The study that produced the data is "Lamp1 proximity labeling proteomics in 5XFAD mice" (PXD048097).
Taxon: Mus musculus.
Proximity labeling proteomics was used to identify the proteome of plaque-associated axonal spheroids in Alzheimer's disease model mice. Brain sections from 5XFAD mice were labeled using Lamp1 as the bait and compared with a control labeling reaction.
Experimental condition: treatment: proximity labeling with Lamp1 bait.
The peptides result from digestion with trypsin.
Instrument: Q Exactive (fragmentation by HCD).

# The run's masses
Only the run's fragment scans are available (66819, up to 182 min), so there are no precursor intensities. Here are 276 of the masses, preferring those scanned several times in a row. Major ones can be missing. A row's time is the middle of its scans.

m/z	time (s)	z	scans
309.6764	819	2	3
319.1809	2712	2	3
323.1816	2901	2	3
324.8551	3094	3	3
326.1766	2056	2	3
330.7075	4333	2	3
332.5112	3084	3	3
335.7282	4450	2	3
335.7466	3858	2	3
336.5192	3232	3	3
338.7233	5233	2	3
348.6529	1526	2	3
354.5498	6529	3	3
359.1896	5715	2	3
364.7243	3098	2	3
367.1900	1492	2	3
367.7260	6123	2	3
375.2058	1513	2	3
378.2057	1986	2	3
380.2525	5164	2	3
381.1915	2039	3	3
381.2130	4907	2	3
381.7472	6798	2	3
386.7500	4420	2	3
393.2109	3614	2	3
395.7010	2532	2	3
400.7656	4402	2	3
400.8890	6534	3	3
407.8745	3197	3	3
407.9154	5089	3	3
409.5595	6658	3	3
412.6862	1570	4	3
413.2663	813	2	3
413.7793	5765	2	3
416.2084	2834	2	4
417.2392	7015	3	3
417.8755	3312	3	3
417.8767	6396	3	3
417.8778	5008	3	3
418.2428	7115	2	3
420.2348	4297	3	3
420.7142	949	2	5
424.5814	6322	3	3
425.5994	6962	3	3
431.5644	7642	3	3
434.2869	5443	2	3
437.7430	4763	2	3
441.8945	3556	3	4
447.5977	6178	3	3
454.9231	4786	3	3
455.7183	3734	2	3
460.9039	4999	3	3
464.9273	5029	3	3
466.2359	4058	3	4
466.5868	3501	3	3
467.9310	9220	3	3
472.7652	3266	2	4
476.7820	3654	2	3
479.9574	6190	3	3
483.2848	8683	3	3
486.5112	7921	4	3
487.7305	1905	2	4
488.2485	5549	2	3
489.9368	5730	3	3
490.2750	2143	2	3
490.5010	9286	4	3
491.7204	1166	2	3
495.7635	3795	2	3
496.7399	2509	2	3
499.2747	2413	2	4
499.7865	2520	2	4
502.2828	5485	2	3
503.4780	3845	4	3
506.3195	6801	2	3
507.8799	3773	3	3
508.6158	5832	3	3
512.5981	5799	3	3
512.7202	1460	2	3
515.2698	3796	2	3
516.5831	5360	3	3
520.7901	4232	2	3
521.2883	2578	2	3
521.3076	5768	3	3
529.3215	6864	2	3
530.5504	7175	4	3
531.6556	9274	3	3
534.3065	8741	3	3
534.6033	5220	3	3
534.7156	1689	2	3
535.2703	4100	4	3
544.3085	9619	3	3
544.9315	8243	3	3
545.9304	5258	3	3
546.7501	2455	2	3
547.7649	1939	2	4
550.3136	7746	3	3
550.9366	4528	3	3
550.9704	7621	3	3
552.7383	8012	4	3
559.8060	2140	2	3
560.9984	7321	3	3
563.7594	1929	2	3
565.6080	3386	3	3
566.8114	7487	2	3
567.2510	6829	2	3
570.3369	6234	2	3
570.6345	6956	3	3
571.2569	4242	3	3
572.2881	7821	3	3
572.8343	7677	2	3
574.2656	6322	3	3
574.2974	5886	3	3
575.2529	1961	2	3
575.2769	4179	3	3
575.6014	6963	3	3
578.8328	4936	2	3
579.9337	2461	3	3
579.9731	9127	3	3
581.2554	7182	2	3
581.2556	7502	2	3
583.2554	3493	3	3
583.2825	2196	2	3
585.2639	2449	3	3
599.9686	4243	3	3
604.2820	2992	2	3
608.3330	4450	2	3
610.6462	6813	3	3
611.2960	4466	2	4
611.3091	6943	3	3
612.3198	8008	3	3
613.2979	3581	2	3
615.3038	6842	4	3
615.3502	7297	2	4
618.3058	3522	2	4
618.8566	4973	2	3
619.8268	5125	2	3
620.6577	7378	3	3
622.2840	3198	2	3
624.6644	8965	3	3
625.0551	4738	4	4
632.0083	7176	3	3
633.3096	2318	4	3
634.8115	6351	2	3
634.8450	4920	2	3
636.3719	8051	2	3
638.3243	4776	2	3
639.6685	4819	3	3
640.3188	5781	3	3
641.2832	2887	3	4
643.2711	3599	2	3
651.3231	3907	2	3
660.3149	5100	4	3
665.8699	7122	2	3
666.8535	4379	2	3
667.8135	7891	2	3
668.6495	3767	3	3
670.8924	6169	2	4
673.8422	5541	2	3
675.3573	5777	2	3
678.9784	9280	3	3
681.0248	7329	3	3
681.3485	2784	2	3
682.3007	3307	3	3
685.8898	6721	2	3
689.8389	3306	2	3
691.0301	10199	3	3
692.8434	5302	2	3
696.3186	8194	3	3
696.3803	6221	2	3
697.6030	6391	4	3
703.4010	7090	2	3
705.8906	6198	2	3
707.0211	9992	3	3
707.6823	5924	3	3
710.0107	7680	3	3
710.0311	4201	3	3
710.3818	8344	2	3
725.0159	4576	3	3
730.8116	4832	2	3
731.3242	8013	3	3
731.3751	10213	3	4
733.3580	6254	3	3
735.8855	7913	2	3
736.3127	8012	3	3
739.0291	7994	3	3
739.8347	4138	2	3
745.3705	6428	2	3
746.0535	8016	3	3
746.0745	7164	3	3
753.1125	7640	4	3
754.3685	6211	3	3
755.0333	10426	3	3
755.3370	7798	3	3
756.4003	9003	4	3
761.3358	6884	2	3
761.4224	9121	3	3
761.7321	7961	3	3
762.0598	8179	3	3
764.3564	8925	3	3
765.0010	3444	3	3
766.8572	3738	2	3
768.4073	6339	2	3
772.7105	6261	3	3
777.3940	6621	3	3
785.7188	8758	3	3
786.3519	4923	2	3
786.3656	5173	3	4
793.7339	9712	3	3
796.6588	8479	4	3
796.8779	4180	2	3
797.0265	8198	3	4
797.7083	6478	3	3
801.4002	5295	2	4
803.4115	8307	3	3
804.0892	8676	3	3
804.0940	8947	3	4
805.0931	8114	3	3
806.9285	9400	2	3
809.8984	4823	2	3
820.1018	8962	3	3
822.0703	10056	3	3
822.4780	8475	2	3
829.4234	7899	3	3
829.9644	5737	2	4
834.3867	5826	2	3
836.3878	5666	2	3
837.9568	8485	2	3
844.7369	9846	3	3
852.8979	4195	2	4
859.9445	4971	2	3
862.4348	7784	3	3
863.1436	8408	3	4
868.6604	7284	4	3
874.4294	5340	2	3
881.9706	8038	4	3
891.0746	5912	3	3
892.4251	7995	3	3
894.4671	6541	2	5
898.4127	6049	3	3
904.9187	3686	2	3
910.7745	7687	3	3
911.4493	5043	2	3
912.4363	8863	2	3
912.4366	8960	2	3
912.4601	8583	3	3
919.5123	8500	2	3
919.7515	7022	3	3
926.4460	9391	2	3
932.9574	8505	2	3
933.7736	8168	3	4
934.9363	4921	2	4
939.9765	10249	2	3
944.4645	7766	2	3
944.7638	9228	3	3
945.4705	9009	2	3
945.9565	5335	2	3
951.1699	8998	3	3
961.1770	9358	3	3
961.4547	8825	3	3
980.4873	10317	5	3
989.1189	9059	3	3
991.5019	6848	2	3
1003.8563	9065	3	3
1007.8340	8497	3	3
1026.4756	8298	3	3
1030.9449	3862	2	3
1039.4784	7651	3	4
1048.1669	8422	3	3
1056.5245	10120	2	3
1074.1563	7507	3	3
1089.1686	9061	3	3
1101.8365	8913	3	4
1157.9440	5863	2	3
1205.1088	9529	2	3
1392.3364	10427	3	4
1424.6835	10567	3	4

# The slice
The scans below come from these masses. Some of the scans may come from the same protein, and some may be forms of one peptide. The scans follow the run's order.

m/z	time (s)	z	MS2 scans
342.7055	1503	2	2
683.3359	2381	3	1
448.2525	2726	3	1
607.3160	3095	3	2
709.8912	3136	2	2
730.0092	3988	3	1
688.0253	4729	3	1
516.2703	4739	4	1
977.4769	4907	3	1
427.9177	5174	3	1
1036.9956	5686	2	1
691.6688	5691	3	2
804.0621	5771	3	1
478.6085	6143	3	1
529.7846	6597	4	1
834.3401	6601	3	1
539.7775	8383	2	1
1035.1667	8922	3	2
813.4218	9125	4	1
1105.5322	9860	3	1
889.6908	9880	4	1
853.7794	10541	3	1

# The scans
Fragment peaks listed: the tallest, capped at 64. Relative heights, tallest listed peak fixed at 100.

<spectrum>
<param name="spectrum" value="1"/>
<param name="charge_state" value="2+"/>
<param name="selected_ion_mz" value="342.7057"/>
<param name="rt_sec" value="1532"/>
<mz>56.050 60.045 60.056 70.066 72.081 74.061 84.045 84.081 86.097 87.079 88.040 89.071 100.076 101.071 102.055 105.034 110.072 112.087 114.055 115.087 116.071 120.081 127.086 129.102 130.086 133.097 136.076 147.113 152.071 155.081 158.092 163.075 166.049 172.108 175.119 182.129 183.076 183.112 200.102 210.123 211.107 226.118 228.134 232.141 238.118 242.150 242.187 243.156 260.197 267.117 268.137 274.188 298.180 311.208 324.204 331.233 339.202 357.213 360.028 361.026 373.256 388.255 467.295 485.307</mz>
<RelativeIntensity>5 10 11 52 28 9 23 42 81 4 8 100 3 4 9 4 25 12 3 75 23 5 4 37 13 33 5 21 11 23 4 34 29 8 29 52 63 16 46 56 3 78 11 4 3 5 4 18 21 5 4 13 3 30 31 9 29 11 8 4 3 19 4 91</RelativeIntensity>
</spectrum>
Call: AQPGALK
Estimated probability: 0.95
Source protein: Medium-chain acyl-CoA ligase ACSF2, mitochondrial (Acsf2, Q8VCW8) (or a close relative)
Assigned peaks:
m/z 147.113: y(1)
m/z 260.197: y(2)
m/z 331.233: y(3)
m/z 388.255: y(4)
m/z 485.307: y(5)
m/z 243.156: y(5) 2+
m/z 200.102: b(2)
m/z 129.102: y(1)-H2O
m/z 130.086: y(1)-NH3
m/z 242.187: y(2)-H2O
m/z 183.076: b(2)-NH3
m/z 172.108: a(2)
m/z 226.118: int. PGA
m/z 242.150: int. GAL
m/z 339.202: int. PGAL
m/z 70.066: imm P
m/z 84.045: imm Q-NH3
m/z 84.081: imm K-NH3
m/z 86.097: imm L/I
m/z 101.071: imm Q

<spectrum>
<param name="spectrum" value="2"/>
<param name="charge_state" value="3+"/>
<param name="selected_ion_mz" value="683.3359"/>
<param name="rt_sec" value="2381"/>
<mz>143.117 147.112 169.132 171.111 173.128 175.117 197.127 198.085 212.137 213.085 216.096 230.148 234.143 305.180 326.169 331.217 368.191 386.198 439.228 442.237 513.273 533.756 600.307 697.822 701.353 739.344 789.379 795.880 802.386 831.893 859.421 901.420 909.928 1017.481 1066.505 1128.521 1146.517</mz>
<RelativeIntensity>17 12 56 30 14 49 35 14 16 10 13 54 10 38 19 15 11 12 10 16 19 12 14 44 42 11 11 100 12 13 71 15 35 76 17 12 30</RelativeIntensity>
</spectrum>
Call: TKPVESM(+15.99)LEGTGTTSAHGTK
Estimated probability: 0.99
Source protein: Solute carrier family 7 member 14 (Slc7a14, Q8BXR1)
Assigned peaks:
m/z 147.112: y(1)
m/z 305.180: y(3)
m/z 442.237: y(4)
m/z 513.273: y(5)
m/z 600.307: y(6)
m/z 701.353: y(7)
m/z 859.421: y(9)
m/z 1017.481: y(11)
m/z 1146.517: y(12)
m/z 909.928: y(18) 2+
m/z 230.148: b(2)
m/z 789.379: b(7)
m/z 1128.521: y(12)-H2O
m/z 901.420: y(18)-NH3 2+
m/z 212.137: b(2)-H2O
m/z 169.132: int. PV-CO
m/z 197.127: int. PV
m/z 198.085: int. GTG-H2O
m/z 216.096: int. GTG
m/z 326.169: int. PVE

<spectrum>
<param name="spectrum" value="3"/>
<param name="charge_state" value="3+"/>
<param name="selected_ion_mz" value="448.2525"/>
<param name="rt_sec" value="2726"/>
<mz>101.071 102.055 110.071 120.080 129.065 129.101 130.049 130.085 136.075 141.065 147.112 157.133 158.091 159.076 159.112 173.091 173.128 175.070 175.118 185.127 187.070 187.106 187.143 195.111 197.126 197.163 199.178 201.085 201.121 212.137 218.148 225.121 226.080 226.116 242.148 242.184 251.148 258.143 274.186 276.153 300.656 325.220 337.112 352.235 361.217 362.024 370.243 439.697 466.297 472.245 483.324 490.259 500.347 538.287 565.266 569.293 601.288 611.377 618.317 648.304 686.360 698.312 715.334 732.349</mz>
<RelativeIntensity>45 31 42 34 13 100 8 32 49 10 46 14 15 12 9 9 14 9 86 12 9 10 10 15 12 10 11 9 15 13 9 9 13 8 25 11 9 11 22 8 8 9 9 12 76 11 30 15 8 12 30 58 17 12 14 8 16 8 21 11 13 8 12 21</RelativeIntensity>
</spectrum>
Call: KLQLQNQESVR
Estimated probability: 0.99
Source protein: a variant or close relative of SRC kinase signaling inhibitor 1 (Srcin1, Q9QWI6)
Assigned peaks:
m/z 175.118: y(1)
m/z 274.186: y(2)
m/z 361.217: y(3)
m/z 490.259: y(4)
m/z 618.317: y(5)
m/z 242.184: b(2)
m/z 370.243: b(3)
m/z 483.324: b(4)
m/z 611.377: b(5)
m/z 158.091: y(1)-NH3
m/z 472.245: y(4)-H2O
m/z 601.288: y(5)-NH3
m/z 300.656: y(5)-H2O 2+
m/z 715.334: y(6)-NH3
m/z 352.235: b(3)-H2O
m/z 466.297: b(4)-NH3
m/z 101.071: imm Q
m/z 102.055: imm E

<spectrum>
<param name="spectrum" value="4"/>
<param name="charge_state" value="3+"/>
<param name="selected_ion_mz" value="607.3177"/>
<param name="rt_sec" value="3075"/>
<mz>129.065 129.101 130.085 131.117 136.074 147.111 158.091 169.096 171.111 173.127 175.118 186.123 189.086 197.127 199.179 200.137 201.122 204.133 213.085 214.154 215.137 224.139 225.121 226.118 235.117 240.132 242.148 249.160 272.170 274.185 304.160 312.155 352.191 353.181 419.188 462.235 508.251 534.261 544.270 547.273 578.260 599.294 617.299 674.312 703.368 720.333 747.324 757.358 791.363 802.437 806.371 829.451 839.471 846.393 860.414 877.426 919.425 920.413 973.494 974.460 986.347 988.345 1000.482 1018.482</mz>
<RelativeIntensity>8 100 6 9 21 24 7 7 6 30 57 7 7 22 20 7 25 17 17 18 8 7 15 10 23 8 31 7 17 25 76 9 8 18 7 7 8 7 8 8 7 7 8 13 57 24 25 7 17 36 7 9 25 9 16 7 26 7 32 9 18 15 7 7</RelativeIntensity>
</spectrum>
Call: HPQVQ(+0.98)EAQVVGVKDER
Estimated probability: 0.80
Other possibilities: HPQ(+0.98)VQEAQVVGVKDER 0.15
Source protein: Medium-chain acyl-CoA ligase ACSF2, mitochondrial (Acsf2, Q8VCW8)
Assigned peaks (first sequence):
m/z 175.118: y(1)
m/z 304.160: y(2)
m/z 419.188: y(3)
m/z 547.273: y(4)
m/z 703.368: y(6)
m/z 352.191: y(6) 2+
m/z 802.437: y(7)
m/z 235.117: b(2)
m/z 462.235: b(4)
m/z 720.333: b(6)
m/z 791.363: b(7)
m/z 919.425: b(8)
m/z 1018.482: b(9)
m/z 158.091: y(1)-NH3
m/z 1000.482: b(9)-H2O

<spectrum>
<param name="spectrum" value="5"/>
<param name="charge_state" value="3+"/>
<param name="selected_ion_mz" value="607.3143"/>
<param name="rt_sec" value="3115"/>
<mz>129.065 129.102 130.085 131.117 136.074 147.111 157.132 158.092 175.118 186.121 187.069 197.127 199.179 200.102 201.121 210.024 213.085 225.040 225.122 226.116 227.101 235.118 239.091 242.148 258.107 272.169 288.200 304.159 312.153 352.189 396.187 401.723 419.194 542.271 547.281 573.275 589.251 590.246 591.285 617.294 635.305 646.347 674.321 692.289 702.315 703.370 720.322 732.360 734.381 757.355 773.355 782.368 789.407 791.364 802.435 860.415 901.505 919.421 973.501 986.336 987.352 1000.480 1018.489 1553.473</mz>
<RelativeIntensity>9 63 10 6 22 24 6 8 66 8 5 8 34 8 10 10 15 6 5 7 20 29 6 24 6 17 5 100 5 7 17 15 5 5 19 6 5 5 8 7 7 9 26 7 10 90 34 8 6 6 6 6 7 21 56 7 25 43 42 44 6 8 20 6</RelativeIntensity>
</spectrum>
Call: HPQVQ(+0.98)EAQVVGVKDER
Estimated probability: 0.75
Other possibilities: HPQ(+0.98)VQEAQVVGVKDER 0.20
Source protein: Medium-chain acyl-CoA ligase ACSF2, mitochondrial (Acsf2, Q8VCW8)
Assigned peaks (first sequence):
m/z 175.118: y(1)
m/z 304.159: y(2)
m/z 547.281: y(4)
m/z 646.347: y(5)
m/z 703.370: y(6)
m/z 352.189: y(6) 2+
m/z 802.435: y(7)
m/z 401.723: y(7) 2+
m/z 901.505: y(8)
m/z 235.118: b(2)
m/z 591.285: b(5)
m/z 720.322: b(6)
m/z 791.364: b(7)
m/z 396.187: b(7) 2+
m/z 919.421: b(8)
m/z 1018.489: b(9)
m/z 158.092: y(1)-NH3
m/z 573.275: b(5)-H2O
m/z 702.315: b(6)-H2O
m/z 773.355: b(7)-H2O
m/z 1000.480: b(9)-H2O
m/z 200.102: int. AQ
m/z 226.116: int. PQ

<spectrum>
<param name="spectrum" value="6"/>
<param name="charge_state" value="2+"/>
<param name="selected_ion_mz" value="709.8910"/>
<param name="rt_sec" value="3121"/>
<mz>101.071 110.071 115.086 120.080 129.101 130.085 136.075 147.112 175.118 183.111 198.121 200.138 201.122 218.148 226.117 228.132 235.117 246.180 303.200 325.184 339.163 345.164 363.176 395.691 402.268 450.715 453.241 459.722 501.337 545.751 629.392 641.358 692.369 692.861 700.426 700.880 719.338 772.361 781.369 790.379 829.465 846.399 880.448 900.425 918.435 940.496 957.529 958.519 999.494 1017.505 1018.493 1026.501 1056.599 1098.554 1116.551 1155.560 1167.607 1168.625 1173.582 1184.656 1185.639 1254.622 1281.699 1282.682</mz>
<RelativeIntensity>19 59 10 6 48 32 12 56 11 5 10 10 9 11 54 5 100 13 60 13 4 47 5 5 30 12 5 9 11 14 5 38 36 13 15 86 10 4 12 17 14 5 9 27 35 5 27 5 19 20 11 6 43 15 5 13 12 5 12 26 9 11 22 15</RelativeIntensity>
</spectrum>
Call: HPQVQEAQVVGVK
Estimated probability: 0.99
Source protein: Medium-chain acyl-CoA ligase ACSF2, mitochondrial (Acsf2, Q8VCW8)
Assigned peaks:
m/z 147.112: y(1)
m/z 246.180: y(2)
m/z 303.200: y(3)
m/z 402.268: y(4)
m/z 501.337: y(5)
m/z 629.392: y(6)
m/z 700.426: y(7)
m/z 829.465: y(8)
m/z 957.529: y(9)
m/z 1056.599: y(10)
m/z 1184.656: y(11)
m/z 1281.699: y(12)
m/z 641.358: y(12) 2+
m/z 235.117: b(2)
m/z 363.176: b(3)
m/z 719.338: b(6)
m/z 790.379: b(7)
m/z 395.691: b(7) 2+
m/z 918.435: b(8)
m/z 459.722: b(8) 2+
m/z 1017.505: b(9)
m/z 1173.582: b(11)
m/z 129.101: y(1)-H2O
m/z 130.085: y(1)-NH3
m/z 940.496: y(9)-NH3
m/z 345.164: b(3)-H2O
m/z 772.361: b(7)-H2O
m/z 900.425: b(8)-H2O
m/z 450.715: b(8)-H2O 2+
m/z 999.494: b(9)-H2O
m/z 1098.554: b(10)-H2O
m/z 700.880: precursor-H2O 2+
m/z 198.121: int. PQ-CO
m/z 200.138: int. QV-CO
m/z 226.117: int. PQ
m/z 228.132: int. QV
m/z 325.184: int. PQV
m/z 453.241: int. PQVQ
m/z 101.071: imm Q
m/z 110.071: imm H

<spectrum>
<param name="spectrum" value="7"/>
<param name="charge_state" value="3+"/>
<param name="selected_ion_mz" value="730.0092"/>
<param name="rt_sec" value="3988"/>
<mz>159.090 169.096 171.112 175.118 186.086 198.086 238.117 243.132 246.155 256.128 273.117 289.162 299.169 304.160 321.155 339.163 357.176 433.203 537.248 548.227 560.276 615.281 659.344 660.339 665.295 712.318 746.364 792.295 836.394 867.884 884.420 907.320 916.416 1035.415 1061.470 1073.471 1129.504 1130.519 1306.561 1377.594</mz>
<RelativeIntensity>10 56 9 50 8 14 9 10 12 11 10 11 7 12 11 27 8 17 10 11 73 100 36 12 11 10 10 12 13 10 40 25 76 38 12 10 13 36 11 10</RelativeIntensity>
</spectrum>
Call: PASTPPIM(+15.99)ASAIKDEDDEER
Estimated probability: 0.98
Source protein: SRC kinase signaling inhibitor 1 (Srcin1, Q9QWI6)
Assigned peaks:
m/z 175.118: y(1)
m/z 304.160: y(2)
m/z 433.203: y(3)
m/z 548.227: y(4)
m/z 792.295: y(6)
m/z 907.320: y(7)
m/z 1035.415: y(8)
m/z 1306.561: y(11)
m/z 1377.594: y(12)
m/z 867.884: y(15) 2+
m/z 916.416: y(16) 2+
m/z 169.096: b(2)
m/z 256.128: b(3)
m/z 357.176: b(4)
m/z 884.420: y(16)-CH4SO 2+
m/z 238.117: b(3)-H2O
m/z 339.163: b(4)-H2O

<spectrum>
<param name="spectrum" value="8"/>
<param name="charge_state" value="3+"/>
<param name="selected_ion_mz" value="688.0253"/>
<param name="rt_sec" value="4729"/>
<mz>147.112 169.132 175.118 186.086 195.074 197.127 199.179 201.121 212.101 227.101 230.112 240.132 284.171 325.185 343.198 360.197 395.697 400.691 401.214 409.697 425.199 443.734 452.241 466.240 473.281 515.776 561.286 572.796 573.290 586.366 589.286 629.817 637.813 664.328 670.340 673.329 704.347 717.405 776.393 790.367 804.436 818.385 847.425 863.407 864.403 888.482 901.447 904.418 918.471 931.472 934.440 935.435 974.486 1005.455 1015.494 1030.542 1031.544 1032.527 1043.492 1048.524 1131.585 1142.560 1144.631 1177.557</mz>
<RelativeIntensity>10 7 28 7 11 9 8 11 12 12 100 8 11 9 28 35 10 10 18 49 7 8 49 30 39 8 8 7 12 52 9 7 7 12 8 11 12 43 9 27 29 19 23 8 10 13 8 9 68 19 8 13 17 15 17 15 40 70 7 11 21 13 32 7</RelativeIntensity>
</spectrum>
Call: GATLSHHNIVNNSMLIGQR
Estimated probability: 0.99
Source protein: Medium-chain acyl-CoA ligase ACSF2, mitochondrial (Acsf2, Q8VCW8)
Assigned peaks:
m/z 175.118: y(1)
m/z 360.197: y(3)
m/z 473.281: y(4)
m/z 586.366: y(5)
m/z 717.405: y(6)
m/z 804.436: y(7)
m/z 918.471: y(8)
m/z 1032.527: y(9)
m/z 1131.585: y(10)
m/z 230.112: b(3)
m/z 343.198: b(4)
m/z 704.347: b(7)
m/z 818.385: b(8)
m/z 409.697: b(8) 2+
m/z 931.472: b(9)
m/z 466.240: b(9) 2+
m/z 1030.542: b(10)
m/z 515.776: b(10) 2+
m/z 572.796: b(11) 2+
m/z 629.817: b(12) 2+
m/z 673.329: b(13) 2+
m/z 901.447: y(8)-NH3
m/z 1015.494: y(9)-NH3
m/z 212.101: b(3)-H2O
m/z 325.185: b(4)-H2O
m/z 400.691: b(8)-H2O 2+
m/z 664.328: b(13)-H2O 2+
m/z 186.086: int. GQ
m/z 201.121: int. LS

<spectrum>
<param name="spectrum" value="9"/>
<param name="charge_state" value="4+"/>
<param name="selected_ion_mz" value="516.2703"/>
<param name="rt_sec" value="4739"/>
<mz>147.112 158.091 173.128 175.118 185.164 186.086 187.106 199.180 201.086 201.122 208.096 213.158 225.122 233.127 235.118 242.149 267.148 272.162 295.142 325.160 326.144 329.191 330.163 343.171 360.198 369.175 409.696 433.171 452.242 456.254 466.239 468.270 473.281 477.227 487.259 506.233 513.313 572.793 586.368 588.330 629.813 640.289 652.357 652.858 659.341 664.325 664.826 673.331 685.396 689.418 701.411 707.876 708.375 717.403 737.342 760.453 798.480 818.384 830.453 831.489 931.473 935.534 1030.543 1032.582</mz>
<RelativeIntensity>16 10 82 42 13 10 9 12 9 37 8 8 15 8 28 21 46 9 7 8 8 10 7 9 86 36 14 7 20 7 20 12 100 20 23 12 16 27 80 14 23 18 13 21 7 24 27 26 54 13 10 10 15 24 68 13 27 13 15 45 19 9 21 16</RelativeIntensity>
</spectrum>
Same neutral mass as scan 8, in a different charge state and at about the same time. Recurring here: scan 8's b(11) 2+, b(12) 2+, b(13) 2+, y(1), y(3), y(4), y(5) and y(6).
Call: GATLSHHNIVNNSMLIGQR
Estimated probability: 0.99
Source protein: Medium-chain acyl-CoA ligase ACSF2, mitochondrial (Acsf2, Q8VCW8)
Assigned peaks:
m/z 175.118: y(1)
m/z 360.198: y(3)
m/z 473.281: y(4)
m/z 586.368: y(5)
m/z 717.403: y(6)
m/z 818.384: b(8)
m/z 409.696: b(8) 2+
m/z 931.473: b(9)
m/z 466.239: b(9) 2+
m/z 1030.543: b(10)
m/z 572.793: b(11) 2+
m/z 629.813: b(12) 2+
m/z 673.331: b(13) 2+
m/z 158.091: y(1)-NH3
m/z 343.171: y(3)-NH3
m/z 456.254: y(4)-NH3
m/z 664.325: b(13)-H2O 2+
m/z 664.826: b(13)-H2O 2+ iso1
Likely also present: LQAEAPHIVVGTPGR, charge 3, m/z 515.62; its peaks: b(2) 242.149, y(3) 329.191, y(5) 487.259, y(7) 685.396, y(8) 798.480, y(9) 935.534

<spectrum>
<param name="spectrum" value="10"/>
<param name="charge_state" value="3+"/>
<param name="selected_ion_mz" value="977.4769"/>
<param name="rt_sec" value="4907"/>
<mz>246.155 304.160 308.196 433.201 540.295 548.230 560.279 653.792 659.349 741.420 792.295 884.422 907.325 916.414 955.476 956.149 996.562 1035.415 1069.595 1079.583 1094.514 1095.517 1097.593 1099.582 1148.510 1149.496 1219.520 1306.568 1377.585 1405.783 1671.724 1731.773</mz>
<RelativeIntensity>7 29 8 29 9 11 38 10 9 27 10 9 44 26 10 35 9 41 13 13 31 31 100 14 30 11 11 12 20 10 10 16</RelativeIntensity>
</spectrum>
Call: AVSEVVRPASTPPIM(+15.99)ASAIKDEDDEER via the M+2 peak
Estimated probability: 0.80
Other possibilities: other 0.20
Source protein: SRC kinase signaling inhibitor 1 (Srcin1, Q9QWI6), if the peptide is right
Assigned peaks:
m/z 304.160: y(2)
m/z 433.201: y(3)
m/z 548.230: y(4)
m/z 792.295: y(6)
m/z 907.325: y(7)
m/z 1035.415: y(8)
m/z 1148.510: y(9)
m/z 1219.520: y(10)
m/z 1306.568: y(11)
m/z 653.792: y(11) 2+
m/z 916.414: y(16) 2+
m/z 1094.514: y(20) 2+
m/z 741.420: b(7)
m/z 996.562: b(10)
m/z 1097.593: b(11)
m/z 884.422: y(16)-CH4SO 2+
m/z 1079.583: b(11)-H2O
m/z 540.295: b(11)-H2O 2+
m/z 1069.595: a(11)
m/z 955.476: precursor-CH4SO 3+
m/z 308.196: int. PPI

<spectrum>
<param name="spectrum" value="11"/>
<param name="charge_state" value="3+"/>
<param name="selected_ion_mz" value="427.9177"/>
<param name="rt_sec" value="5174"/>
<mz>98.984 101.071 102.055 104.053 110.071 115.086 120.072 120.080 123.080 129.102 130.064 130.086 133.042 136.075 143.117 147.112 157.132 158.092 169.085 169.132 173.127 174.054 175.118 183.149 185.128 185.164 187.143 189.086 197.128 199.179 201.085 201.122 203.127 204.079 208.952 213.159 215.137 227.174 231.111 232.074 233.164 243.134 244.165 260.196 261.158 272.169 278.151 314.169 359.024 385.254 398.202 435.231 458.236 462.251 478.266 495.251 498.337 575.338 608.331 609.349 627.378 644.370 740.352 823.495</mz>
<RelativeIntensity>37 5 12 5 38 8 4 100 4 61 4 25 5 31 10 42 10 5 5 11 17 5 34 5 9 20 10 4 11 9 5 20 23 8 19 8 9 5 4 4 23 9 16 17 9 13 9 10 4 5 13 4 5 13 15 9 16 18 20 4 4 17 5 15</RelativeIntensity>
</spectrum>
Call: KPGDPLVISDIK
Estimated probability: 0.99
Source protein: Glutamate receptor-interacting protein 1 (Grip1, Q925T6)
Assigned peaks:
m/z 147.112: y(1)
m/z 260.196: y(2)
m/z 462.251: y(4)
m/z 575.338: y(5)
m/z 398.202: b(4)
m/z 495.251: b(5)
m/z 608.331: b(6)
m/z 129.102: y(1)-H2O
m/z 130.086: y(1)-NH3

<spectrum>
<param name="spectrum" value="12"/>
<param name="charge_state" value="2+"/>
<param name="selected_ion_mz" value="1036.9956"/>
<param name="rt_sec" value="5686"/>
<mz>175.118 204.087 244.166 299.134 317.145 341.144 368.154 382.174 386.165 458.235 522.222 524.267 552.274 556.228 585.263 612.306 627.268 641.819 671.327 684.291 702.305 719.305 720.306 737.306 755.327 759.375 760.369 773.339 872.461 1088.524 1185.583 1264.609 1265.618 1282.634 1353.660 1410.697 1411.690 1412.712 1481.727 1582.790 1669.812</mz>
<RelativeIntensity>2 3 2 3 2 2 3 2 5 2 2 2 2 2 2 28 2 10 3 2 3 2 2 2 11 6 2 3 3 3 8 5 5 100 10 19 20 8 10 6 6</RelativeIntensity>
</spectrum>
Call: STGSASTAGAPPSELFPGPGER
Estimated probability: 0.95
Source protein: SRC kinase signaling inhibitor 1 (Srcin1, Q9QWI6)
Assigned peaks:
m/z 175.118: y(1)
m/z 458.235: y(4)
m/z 612.306: y(6)
m/z 759.375: y(7)
m/z 872.461: y(8)
m/z 1088.524: y(10)
m/z 1185.583: y(11)
m/z 1282.634: y(12)
m/z 641.819: y(12) 2+
m/z 1353.660: y(13)
m/z 1410.697: y(14)
m/z 1481.727: y(15)
m/z 1582.790: y(16)
m/z 1669.812: y(17)
m/z 720.306: b(9)
m/z 1264.609: y(12)-H2O
m/z 1265.618: y(12)-NH3
m/z 386.165: b(5)-H2O
m/z 702.305: b(9)-H2O
m/z 773.339: b(10)-H2O
m/z 317.145: int. TGSA
m/z 341.144: int. GPGE
m/z 524.267: int. PPSEL
m/z 1411.690: y(14) iso1

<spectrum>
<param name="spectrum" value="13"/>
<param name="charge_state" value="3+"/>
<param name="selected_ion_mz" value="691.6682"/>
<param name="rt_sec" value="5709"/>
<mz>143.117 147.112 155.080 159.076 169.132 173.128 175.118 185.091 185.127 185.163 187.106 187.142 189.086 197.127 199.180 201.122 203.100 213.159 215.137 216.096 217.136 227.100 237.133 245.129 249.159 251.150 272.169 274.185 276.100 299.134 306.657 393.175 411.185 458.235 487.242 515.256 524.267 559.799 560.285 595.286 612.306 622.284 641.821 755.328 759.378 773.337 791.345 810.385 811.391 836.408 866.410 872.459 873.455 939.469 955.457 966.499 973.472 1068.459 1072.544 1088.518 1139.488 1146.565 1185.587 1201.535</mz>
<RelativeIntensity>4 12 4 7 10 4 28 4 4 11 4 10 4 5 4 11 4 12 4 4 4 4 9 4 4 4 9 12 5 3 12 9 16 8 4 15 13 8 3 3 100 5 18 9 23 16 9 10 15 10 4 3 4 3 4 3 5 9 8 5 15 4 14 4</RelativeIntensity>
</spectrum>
Same neutral mass as scan 12, in a different charge state and at about the same time. Shared peaks include scan 12's y(1), y(4), y(6), y(7), y(8), y(10), y(11) and y(12) 2+.
Call: STGSASTAGAPPSELFPGPGER
Estimated probability: 0.90
Source protein: SRC kinase signaling inhibitor 1 (Srcin1, Q9QWI6)
Assigned peaks:
m/z 175.118: y(1)
m/z 458.235: y(4)
m/z 515.256: y(5)
m/z 612.306: y(6)
m/z 306.657: y(6) 2+
m/z 759.378: y(7)
m/z 872.459: y(8)
m/z 1088.518: y(10)
m/z 1185.587: y(11)
m/z 641.821: y(12) 2+
m/z 189.086: b(2)
m/z 791.345: b(10)
m/z 1201.535: b(14)
m/z 595.286: y(6)-NH3
m/z 773.337: b(10)-H2O
m/z 155.080: int. PG
m/z 159.076: int. TG
m/z 185.091: int. PS
m/z 216.096: int. GSA
m/z 245.129: int. FP
m/z 411.185: int. PPSE
m/z 524.267: int. PPSEL

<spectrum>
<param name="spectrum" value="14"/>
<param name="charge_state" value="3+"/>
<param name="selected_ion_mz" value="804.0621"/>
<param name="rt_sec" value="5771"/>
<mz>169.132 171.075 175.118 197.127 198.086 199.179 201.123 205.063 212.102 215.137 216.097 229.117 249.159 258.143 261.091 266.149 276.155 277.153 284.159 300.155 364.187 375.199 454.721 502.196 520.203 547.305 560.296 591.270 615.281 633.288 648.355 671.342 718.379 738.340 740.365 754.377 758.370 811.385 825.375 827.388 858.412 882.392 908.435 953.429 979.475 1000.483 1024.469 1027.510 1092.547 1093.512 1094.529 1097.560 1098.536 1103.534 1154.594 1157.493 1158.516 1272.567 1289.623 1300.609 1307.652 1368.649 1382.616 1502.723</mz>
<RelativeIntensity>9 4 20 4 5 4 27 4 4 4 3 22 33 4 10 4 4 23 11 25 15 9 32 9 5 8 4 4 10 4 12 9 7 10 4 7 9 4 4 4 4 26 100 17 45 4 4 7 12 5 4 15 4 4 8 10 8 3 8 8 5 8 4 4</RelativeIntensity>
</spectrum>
Call: DIAITSDKPAAAVGM(+15.99)AGSFTDAER
Estimated probability: 0.90
Source protein: Kinesin-1 heavy chain (Kif5b, Q61768)
Assigned peaks:
m/z 175.118: y(1)
m/z 375.199: y(3)
m/z 591.270: y(5)
m/z 738.340: y(6)
m/z 825.375: y(7)
m/z 882.392: y(8)
m/z 953.429: y(9)
m/z 1157.493: y(11)
m/z 229.117: b(2)
m/z 300.155: b(3)
m/z 1154.594: b(12)
m/z 1502.723: y(16)-CH4SO
m/z 201.123: a(2)
m/z 198.086: int. AGS-H2O
m/z 216.097: int. AGS

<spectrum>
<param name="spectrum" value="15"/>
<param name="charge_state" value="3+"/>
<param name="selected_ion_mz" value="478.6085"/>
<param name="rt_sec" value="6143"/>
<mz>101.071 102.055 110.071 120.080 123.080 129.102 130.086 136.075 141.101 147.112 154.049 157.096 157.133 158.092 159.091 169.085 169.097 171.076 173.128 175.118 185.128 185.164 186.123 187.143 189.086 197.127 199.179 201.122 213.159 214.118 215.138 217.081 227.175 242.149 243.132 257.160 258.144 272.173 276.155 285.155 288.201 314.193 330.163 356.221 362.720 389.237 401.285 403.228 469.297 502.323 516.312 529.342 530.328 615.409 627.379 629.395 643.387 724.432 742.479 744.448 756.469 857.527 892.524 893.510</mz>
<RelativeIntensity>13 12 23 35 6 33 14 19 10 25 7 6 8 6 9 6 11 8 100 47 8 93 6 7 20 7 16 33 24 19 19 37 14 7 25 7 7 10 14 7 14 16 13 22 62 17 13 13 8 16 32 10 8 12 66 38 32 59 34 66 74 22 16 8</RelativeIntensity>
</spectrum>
Call: GGVIAGSPAPPELIR
Estimated probability: 0.99
Source protein: Medium-chain acyl-CoA ligase ACSF2, mitochondrial (Acsf2, Q8VCW8)
Assigned peaks:
m/z 175.118: y(1)
m/z 288.201: y(2)
m/z 401.285: y(3)
m/z 530.328: y(4)
m/z 627.379: y(5)
m/z 314.193: y(5) 2+
m/z 724.432: y(6)
m/z 362.720: y(6) 2+
m/z 892.524: y(8)
m/z 214.118: b(3)
m/z 158.092: y(1)-NH3
m/z 389.237: y(7)-H2O 2+
m/z 186.123: a(3)
m/z 242.149: int. IAG
m/z 102.055: imm E
Likely also present: VIEILIEK, charge 2, m/z 478.81; its peaks: y(1) 147.112, b(2) 213.159, y(2) 276.155, y(4) 502.323, y(5) 615.409, y(6) 744.448, y(7) 857.527

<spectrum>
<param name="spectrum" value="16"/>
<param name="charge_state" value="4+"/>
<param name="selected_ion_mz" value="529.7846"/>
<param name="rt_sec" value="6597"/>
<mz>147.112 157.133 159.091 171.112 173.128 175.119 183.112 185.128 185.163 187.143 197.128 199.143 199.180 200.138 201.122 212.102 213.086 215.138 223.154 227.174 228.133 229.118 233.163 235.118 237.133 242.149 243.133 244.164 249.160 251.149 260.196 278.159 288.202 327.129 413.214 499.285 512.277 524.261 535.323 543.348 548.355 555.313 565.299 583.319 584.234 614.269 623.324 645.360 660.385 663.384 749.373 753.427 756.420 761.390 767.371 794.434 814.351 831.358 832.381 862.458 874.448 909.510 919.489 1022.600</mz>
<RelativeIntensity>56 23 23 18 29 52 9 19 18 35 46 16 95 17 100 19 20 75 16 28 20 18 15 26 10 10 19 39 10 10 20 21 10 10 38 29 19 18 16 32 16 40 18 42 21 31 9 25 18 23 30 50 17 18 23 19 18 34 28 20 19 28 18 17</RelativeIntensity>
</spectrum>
Call: ELMQEQVHVLGVGLAVHEK
Estimated probability: 0.90
Source protein: Dedicator of cytokinesis protein 3 (Dock3, Q8CIQ7)
Assigned peaks:
m/z 147.112: y(1)
m/z 413.214: y(3)
m/z 512.277: y(4)
m/z 583.319: y(5)
m/z 753.427: y(7)
m/z 909.510: y(9)
m/z 1022.600: y(10)
m/z 243.133: b(2)
m/z 565.299: y(5)-H2O
m/z 215.138: a(2)
m/z 242.149: int. GLA

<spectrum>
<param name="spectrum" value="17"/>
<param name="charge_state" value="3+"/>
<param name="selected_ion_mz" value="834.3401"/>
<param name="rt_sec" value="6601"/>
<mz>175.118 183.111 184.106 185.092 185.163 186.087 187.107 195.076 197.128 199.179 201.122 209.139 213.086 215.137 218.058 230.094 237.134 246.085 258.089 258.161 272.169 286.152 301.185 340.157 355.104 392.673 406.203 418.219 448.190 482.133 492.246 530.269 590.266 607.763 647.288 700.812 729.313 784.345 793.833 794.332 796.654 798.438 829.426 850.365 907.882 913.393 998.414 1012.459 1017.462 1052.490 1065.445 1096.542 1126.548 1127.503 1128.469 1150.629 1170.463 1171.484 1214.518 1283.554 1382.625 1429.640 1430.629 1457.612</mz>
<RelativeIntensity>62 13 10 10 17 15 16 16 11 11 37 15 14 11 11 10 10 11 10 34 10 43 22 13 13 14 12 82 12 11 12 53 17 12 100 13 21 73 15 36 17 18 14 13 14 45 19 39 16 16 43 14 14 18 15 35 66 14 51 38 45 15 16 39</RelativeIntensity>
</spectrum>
Call: NPC(+57.02)GEEDLEGWSDVEHGGDGWR
Estimated probability: 0.99
Source protein: F-box only protein 2 (Fbxo2, Q80UW2)
Assigned peaks:
m/z 175.118: y(1)
m/z 418.219: y(3)
m/z 590.266: y(5)
m/z 647.288: y(6)
m/z 784.345: y(7)
m/z 392.673: y(7) 2+
m/z 913.393: y(8)
m/z 1012.459: y(9)
m/z 1127.503: y(10)
m/z 1214.518: y(11)
m/z 607.763: y(11) 2+
m/z 700.812: y(12) 2+
m/z 1457.612: y(13)
m/z 729.313: y(13) 2+
m/z 793.833: y(14) 2+
m/z 850.365: y(15) 2+
m/z 907.882: y(16) 2+
m/z 1065.445: y(19) 2+
m/z 448.190: y(8)-H2O 2+
m/z 195.076: b(2)-NH3
m/z 355.104: b(3)-NH3
m/z 184.106: a(2)
m/z 218.058: int. C(+57.02)G
m/z 230.094: int. PC(+57.02)-CO
m/z 258.089: int. PC(+57.02)

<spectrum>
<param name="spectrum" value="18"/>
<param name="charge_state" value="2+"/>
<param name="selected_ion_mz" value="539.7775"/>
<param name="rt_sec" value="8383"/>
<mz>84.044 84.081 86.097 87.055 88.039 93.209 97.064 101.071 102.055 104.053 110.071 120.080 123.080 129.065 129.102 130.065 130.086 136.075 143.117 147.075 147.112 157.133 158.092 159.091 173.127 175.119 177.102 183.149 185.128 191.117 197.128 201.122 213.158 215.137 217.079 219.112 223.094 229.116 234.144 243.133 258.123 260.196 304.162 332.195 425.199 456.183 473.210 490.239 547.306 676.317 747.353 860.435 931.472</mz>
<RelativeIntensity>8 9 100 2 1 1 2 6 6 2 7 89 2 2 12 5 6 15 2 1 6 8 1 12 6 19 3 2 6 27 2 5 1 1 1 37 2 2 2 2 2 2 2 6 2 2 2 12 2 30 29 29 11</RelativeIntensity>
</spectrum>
Call: FALAWWER
Estimated probability: 0.99
Source protein: SRC kinase signaling inhibitor 1 (Srcin1, Q9QWI6)
Assigned peaks:
m/z 175.119: y(1)
m/z 304.162: y(2)
m/z 490.239: y(3)
m/z 676.317: y(4)
m/z 747.353: y(5)
m/z 860.435: y(6)
m/z 931.472: y(7)
m/z 219.112: b(2)
m/z 332.195: b(3)
m/z 158.092: y(1)-NH3
m/z 473.210: y(3)-NH3
m/z 191.117: a(2)
m/z 157.133: int. AL-CO
m/z 185.128: int. AL
m/z 258.123: int. AW
m/z 84.044: imm E-H2O
m/z 86.097: imm L/I
m/z 102.055: imm E
m/z 120.080: imm F
m/z 159.091: imm W

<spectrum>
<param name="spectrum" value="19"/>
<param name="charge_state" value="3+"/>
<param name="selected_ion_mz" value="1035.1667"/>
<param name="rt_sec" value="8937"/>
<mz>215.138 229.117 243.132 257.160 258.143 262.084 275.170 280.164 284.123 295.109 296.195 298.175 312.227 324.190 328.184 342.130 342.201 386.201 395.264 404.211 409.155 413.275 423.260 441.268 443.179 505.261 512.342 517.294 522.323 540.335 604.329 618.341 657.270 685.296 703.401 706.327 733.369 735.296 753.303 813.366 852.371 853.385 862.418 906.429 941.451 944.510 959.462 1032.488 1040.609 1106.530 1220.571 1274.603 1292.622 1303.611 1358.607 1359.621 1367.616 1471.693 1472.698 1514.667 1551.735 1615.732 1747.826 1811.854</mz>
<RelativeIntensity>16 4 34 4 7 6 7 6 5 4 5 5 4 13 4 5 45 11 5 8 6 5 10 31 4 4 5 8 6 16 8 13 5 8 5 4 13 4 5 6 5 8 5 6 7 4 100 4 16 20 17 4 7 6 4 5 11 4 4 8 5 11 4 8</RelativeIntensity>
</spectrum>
Call: ELVVVYGTTENSPVTFM(+15.99)NFPEDTLEQK
Estimated probability: 0.99
Source protein: Medium-chain acyl-CoA ligase ACSF2, mitochondrial (Acsf2, Q8VCW8)
Assigned peaks:
m/z 275.170: y(2)
m/z 404.211: y(3)
m/z 517.294: y(4)
m/z 618.341: y(5)
m/z 733.369: y(6)
m/z 862.418: y(7)
m/z 959.462: y(8)
m/z 1106.530: y(9)
m/z 1220.571: y(10)
m/z 1367.616: y(11)
m/z 1514.667: y(12)
m/z 1615.732: y(13)
m/z 1811.854: y(15)
m/z 906.429: y(15) 2+
m/z 243.132: b(2)
m/z 342.201: b(3)
m/z 441.268: b(4)
m/z 540.335: b(5)
m/z 703.401: b(6)
m/z 1292.622: b(12)
m/z 257.160: y(2)-H2O
m/z 258.143: y(2)-NH3
m/z 386.201: y(3)-H2O
m/z 941.451: y(8)-H2O
m/z 1303.611: y(11)-CH4SO
m/z 324.190: b(3)-H2O
m/z 423.260: b(4)-H2O
m/z 522.323: b(5)-H2O
m/z 944.510: b(9)-H2O
m/z 1274.603: b(12)-H2O
m/z 215.138: a(2)
m/z 413.275: a(4)
m/z 512.342: a(5)
m/z 262.084: int. M(+15.99)N
m/z 280.164: int. PVT-H2O
m/z 295.109: int. FM(+15.99)
m/z 298.175: int. PVT
m/z 312.227: int. LVV
m/z 342.130: int. PED
m/z 685.296: int. PEDTLE

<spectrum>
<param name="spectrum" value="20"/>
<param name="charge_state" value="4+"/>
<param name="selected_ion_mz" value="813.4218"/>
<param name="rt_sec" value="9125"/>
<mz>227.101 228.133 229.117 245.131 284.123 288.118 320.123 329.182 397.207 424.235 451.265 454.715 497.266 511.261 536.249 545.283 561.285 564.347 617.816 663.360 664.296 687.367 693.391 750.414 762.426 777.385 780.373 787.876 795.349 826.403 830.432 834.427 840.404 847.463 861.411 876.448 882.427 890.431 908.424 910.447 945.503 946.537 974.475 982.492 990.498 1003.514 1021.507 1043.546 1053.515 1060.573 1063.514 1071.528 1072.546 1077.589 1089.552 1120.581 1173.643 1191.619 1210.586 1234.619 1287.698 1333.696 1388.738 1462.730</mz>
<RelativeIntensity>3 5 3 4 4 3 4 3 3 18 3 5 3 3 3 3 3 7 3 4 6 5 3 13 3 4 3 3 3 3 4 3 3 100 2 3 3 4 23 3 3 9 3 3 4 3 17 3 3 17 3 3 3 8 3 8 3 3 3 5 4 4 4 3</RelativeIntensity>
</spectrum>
Call: IMPHTEAQIVNVETGELTNLNVPGELYIR
Estimated probability: 0.99
Source protein: Medium-chain acyl-CoA ligase ACSF2, mitochondrial (Acsf2, Q8VCW8)
Assigned peaks:
m/z 451.265: y(3)
m/z 564.347: y(4)
m/z 693.391: y(5)
m/z 750.414: y(6)
m/z 847.463: y(7)
m/z 424.235: y(7) 2+
m/z 946.537: y(8)
m/z 1060.573: y(9)
m/z 1173.643: y(10)
m/z 1287.698: y(11)
m/z 1388.738: y(12)
m/z 245.131: b(2)
m/z 780.373: b(7)
m/z 908.424: b(8)
m/z 454.715: b(8) 2+
m/z 1021.507: b(9)
m/z 511.261: b(9) 2+
m/z 1120.581: b(10)
m/z 1234.619: b(11)
m/z 617.816: b(11) 2+
m/z 1333.696: b(12)
m/z 1462.730: b(13)
m/z 982.492: b(18) 2+
m/z 830.432: y(7)-NH3
m/z 1043.546: y(9)-NH3
m/z 228.133: int. NL
m/z 229.117: int. VE
m/z 284.123: int. PGE
m/z 288.118: int. ETG
m/z 329.182: int. LTN
m/z 397.207: int. PGEL

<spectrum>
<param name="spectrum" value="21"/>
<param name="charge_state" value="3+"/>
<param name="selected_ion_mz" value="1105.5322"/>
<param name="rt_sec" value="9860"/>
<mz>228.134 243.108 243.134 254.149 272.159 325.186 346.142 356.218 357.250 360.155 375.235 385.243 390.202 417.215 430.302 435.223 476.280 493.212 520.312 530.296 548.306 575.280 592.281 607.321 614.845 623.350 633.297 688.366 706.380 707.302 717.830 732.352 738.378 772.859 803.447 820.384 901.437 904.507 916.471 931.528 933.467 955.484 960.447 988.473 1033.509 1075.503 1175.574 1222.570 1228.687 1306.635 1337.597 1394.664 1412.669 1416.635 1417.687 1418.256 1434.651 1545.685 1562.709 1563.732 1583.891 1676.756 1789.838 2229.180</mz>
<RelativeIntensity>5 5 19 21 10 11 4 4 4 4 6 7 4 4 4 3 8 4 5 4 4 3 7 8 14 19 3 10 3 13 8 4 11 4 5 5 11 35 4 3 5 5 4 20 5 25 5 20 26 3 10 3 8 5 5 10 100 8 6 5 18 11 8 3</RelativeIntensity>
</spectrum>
Call: GTLLYGTPTM(+15.99)FVDILNQPDFSSYDFTSIR
Estimated probability: 0.99
Source protein: Medium-chain acyl-CoA ligase ACSF2, mitochondrial (Acsf2, Q8VCW8)
Assigned peaks:
m/z 375.235: y(3)
m/z 476.280: y(4)
m/z 623.350: y(5)
m/z 738.378: y(6)
m/z 901.437: y(7)
m/z 988.473: y(8)
m/z 1075.503: y(9)
m/z 1222.570: y(10)
m/z 1337.597: y(11)
m/z 1434.651: y(12)
m/z 717.830: y(12) 2+
m/z 1562.709: y(13)
m/z 1676.756: y(14)
m/z 1789.838: y(15)
m/z 272.159: b(3)
m/z 385.243: b(4)
m/z 548.306: b(5)
m/z 706.380: b(7)
m/z 1412.669: b(13)
m/z 1416.635: y(12)-H2O
m/z 1545.685: y(13)-NH3
m/z 772.859: y(13)-H2O 2+
m/z 254.149: b(3)-H2O
m/z 530.296: b(5)-H2O
m/z 688.366: b(7)-H2O
m/z 1033.509: b(10)-H2O
m/z 1394.664: b(13)-H2O
m/z 357.250: a(4)
m/z 520.312: a(5)
m/z 228.134: int. LN
m/z 243.108: int. NQ
m/z 346.142: int. PTM(+15.99)
m/z 360.155: int. PDF
m/z 435.223: int. LYGT
m/z 493.212: int. PTM(+15.99)F
m/z 592.281: int. PTM(+15.99)FV
m/z 707.302: int. PTM(+15.99)FVD

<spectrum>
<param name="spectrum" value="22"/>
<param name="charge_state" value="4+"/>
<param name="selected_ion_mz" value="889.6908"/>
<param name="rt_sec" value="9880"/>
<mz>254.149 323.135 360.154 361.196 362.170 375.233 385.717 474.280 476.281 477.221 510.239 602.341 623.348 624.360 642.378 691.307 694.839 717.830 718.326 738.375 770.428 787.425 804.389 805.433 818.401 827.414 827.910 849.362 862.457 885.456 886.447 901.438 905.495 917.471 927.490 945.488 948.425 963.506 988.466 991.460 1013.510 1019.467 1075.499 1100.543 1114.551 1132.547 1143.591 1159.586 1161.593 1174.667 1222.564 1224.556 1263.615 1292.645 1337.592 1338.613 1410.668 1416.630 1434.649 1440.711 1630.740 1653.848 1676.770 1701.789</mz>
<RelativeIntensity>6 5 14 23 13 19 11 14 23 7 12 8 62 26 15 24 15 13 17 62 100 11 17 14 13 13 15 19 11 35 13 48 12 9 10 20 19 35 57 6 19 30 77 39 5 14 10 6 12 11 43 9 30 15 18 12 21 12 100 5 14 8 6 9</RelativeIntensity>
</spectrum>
Relative to scan 21, this peptide measures about 241.16 Da heavier. The peaks in common include scan 21's y(7), y(8), y(9), y(10), y(11), y(12), y(12) 2+ and y(14).
Call: EKGTLLYGTPTMFVDILNQPDFSSYDFTSIR
Estimated probability: 0.99
Source protein: Medium-chain acyl-CoA ligase ACSF2, mitochondrial (Acsf2, Q8VCW8)
Assigned peaks:
m/z 375.233: y(3)
m/z 476.281: y(4)
m/z 623.348: y(5)
m/z 738.375: y(6)
m/z 901.438: y(7)
m/z 988.466: y(8)
m/z 1075.499: y(9)
m/z 1222.564: y(10)
m/z 1337.592: y(11)
m/z 1434.649: y(12)
m/z 717.830: y(12) 2+
m/z 1676.770: y(14)
m/z 1132.547: y(19) 2+
m/z 642.378: b(6)
m/z 805.433: b(7)
m/z 862.457: b(8)
m/z 963.506: b(9)
m/z 1161.593: b(11)
m/z 1292.645: b(12)
m/z 827.414: b(15) 2+
m/z 1416.630: y(12)-H2O
m/z 1338.613: y(23)-H2O 2+
m/z 624.360: b(6)-H2O
m/z 787.425: b(7)-H2O
m/z 945.488: b(9)-H2O
m/z 1143.591: b(11)-H2O
m/z 818.401: b(15)-H2O 2+
m/z 360.154: int. PDF
m/z 362.170: int. FVD
m/z 691.307: int. PTMFVD
m/z 718.326: y(12) 2+ iso1
m/z 827.910: b(15) 2+ iso1

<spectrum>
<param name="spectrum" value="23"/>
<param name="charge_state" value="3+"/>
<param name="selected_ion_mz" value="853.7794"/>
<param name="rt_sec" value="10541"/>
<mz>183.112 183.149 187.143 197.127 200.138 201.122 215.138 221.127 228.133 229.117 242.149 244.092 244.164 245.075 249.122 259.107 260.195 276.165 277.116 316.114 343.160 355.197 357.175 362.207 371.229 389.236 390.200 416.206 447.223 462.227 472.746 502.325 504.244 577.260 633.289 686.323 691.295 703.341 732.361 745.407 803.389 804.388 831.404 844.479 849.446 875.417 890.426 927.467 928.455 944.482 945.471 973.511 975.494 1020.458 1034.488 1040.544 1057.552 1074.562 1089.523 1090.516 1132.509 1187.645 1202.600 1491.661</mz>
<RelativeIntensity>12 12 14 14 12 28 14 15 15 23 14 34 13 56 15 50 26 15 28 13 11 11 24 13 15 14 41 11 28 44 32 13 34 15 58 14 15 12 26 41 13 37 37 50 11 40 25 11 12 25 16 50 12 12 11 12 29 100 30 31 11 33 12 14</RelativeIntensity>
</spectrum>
Call: QVNTLM(+15.99)QLLDEALTEVDQIELK
Estimated probability: 0.99
Source protein: Exocyst complex component 1 (Exoc1, Q8R3S6)
Assigned peaks:
m/z 260.195: y(2)
m/z 389.236: y(3)
m/z 502.325: y(4)
m/z 745.407: y(6)
m/z 844.479: y(7)
m/z 973.511: y(8)
m/z 1074.562: y(9)
m/z 1187.645: y(10)
m/z 228.133: b(2)
m/z 703.341: b(6)
m/z 831.404: b(7)
m/z 944.482: b(8)
m/z 1057.552: b(9)
m/z 371.229: y(3)-H2O
m/z 686.323: b(6)-NH3
m/z 927.467: b(8)-NH3
m/z 1040.544: b(9)-NH3
m/z 200.138: a(2)
m/z 316.114: int. DEA
m/z 343.160: int. VDQ
m/z 357.175: int. DQI

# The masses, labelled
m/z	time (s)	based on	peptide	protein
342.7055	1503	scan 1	AQPGALK	Acsf2 (or a close relative)
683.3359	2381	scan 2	TKPVESM(+15.99)LEGTGTTSAHGTK	Slc7a14
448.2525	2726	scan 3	KLQLQNQESVR	a variant or close relative of Srcin1
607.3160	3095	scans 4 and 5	HPQVQ(+0.98)EAQVVGVKDER (site uncertain)	Acsf2
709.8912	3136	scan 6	HPQVQEAQVVGVK	Acsf2
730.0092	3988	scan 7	PASTPPIM(+15.99)ASAIKDEDDEER	Srcin1
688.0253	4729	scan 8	GATLSHHNIVNNSMLIGQR	Acsf2
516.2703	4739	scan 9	GATLSHHNIVNNSMLIGQR	Acsf2
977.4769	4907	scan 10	AVSEVVRPASTPPIM(+15.99)ASAIKDEDDEER via the M+2 peak (uncertain)	Srcin1, if the peptide is right
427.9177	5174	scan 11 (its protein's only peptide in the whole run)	KPGDPLVISDIK	Grip1 (rests on one peptide)
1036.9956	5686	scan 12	STGSASTAGAPPSELFPGPGER	Srcin1
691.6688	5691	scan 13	STGSASTAGAPPSELFPGPGER	Srcin1
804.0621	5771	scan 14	DIAITSDKPAAAVGM(+15.99)AGSFTDAER	Kif5b
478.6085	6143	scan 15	GGVIAGSPAPPELIR	Acsf2
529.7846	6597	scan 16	ELMQEQVHVLGVGLAVHEK	Dock3
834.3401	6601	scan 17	NPC(+57.02)GEEDLEGWSDVEHGGDGWR	Fbxo2
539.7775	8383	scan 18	FALAWWER	Srcin1
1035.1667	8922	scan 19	ELVVVYGTTENSPVTFM(+15.99)NFPEDTLEQK	Acsf2
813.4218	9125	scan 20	IMPHTEAQIVNVETGELTNLNVPGELYIR	Acsf2
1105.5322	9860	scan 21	GTLLYGTPTM(+15.99)FVDILNQPDFSSYDFTSIR	Acsf2
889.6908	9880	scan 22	EKGTLLYGTPTMFVDILNQPDFSSYDFTSIR	Acsf2
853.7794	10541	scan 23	QVNTLM(+15.99)QLLDEALTEVDQIELK	Exoc1

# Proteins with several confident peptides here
- Scans 1, 4, 5, 6, 8, 9, 15, 19, 20, 21 and 22: 9 peptides of Medium-chain acyl-CoA ligase ACSF2, mitochondrial (Acsf2, Q8VCW8). These scans cover residues 200-206, 272-290, 348-393, 403-429, 436-464 and 532-547 of its 615 residues. 1 of the peptides could also come from a close relative.
- Scans 3, 7, 12, 13 and 18: 4 peptides of SRC kinase signaling inhibitor 1 (Srcin1, Q9QWI6) or of its close relatives. Scan 10 may belong here too.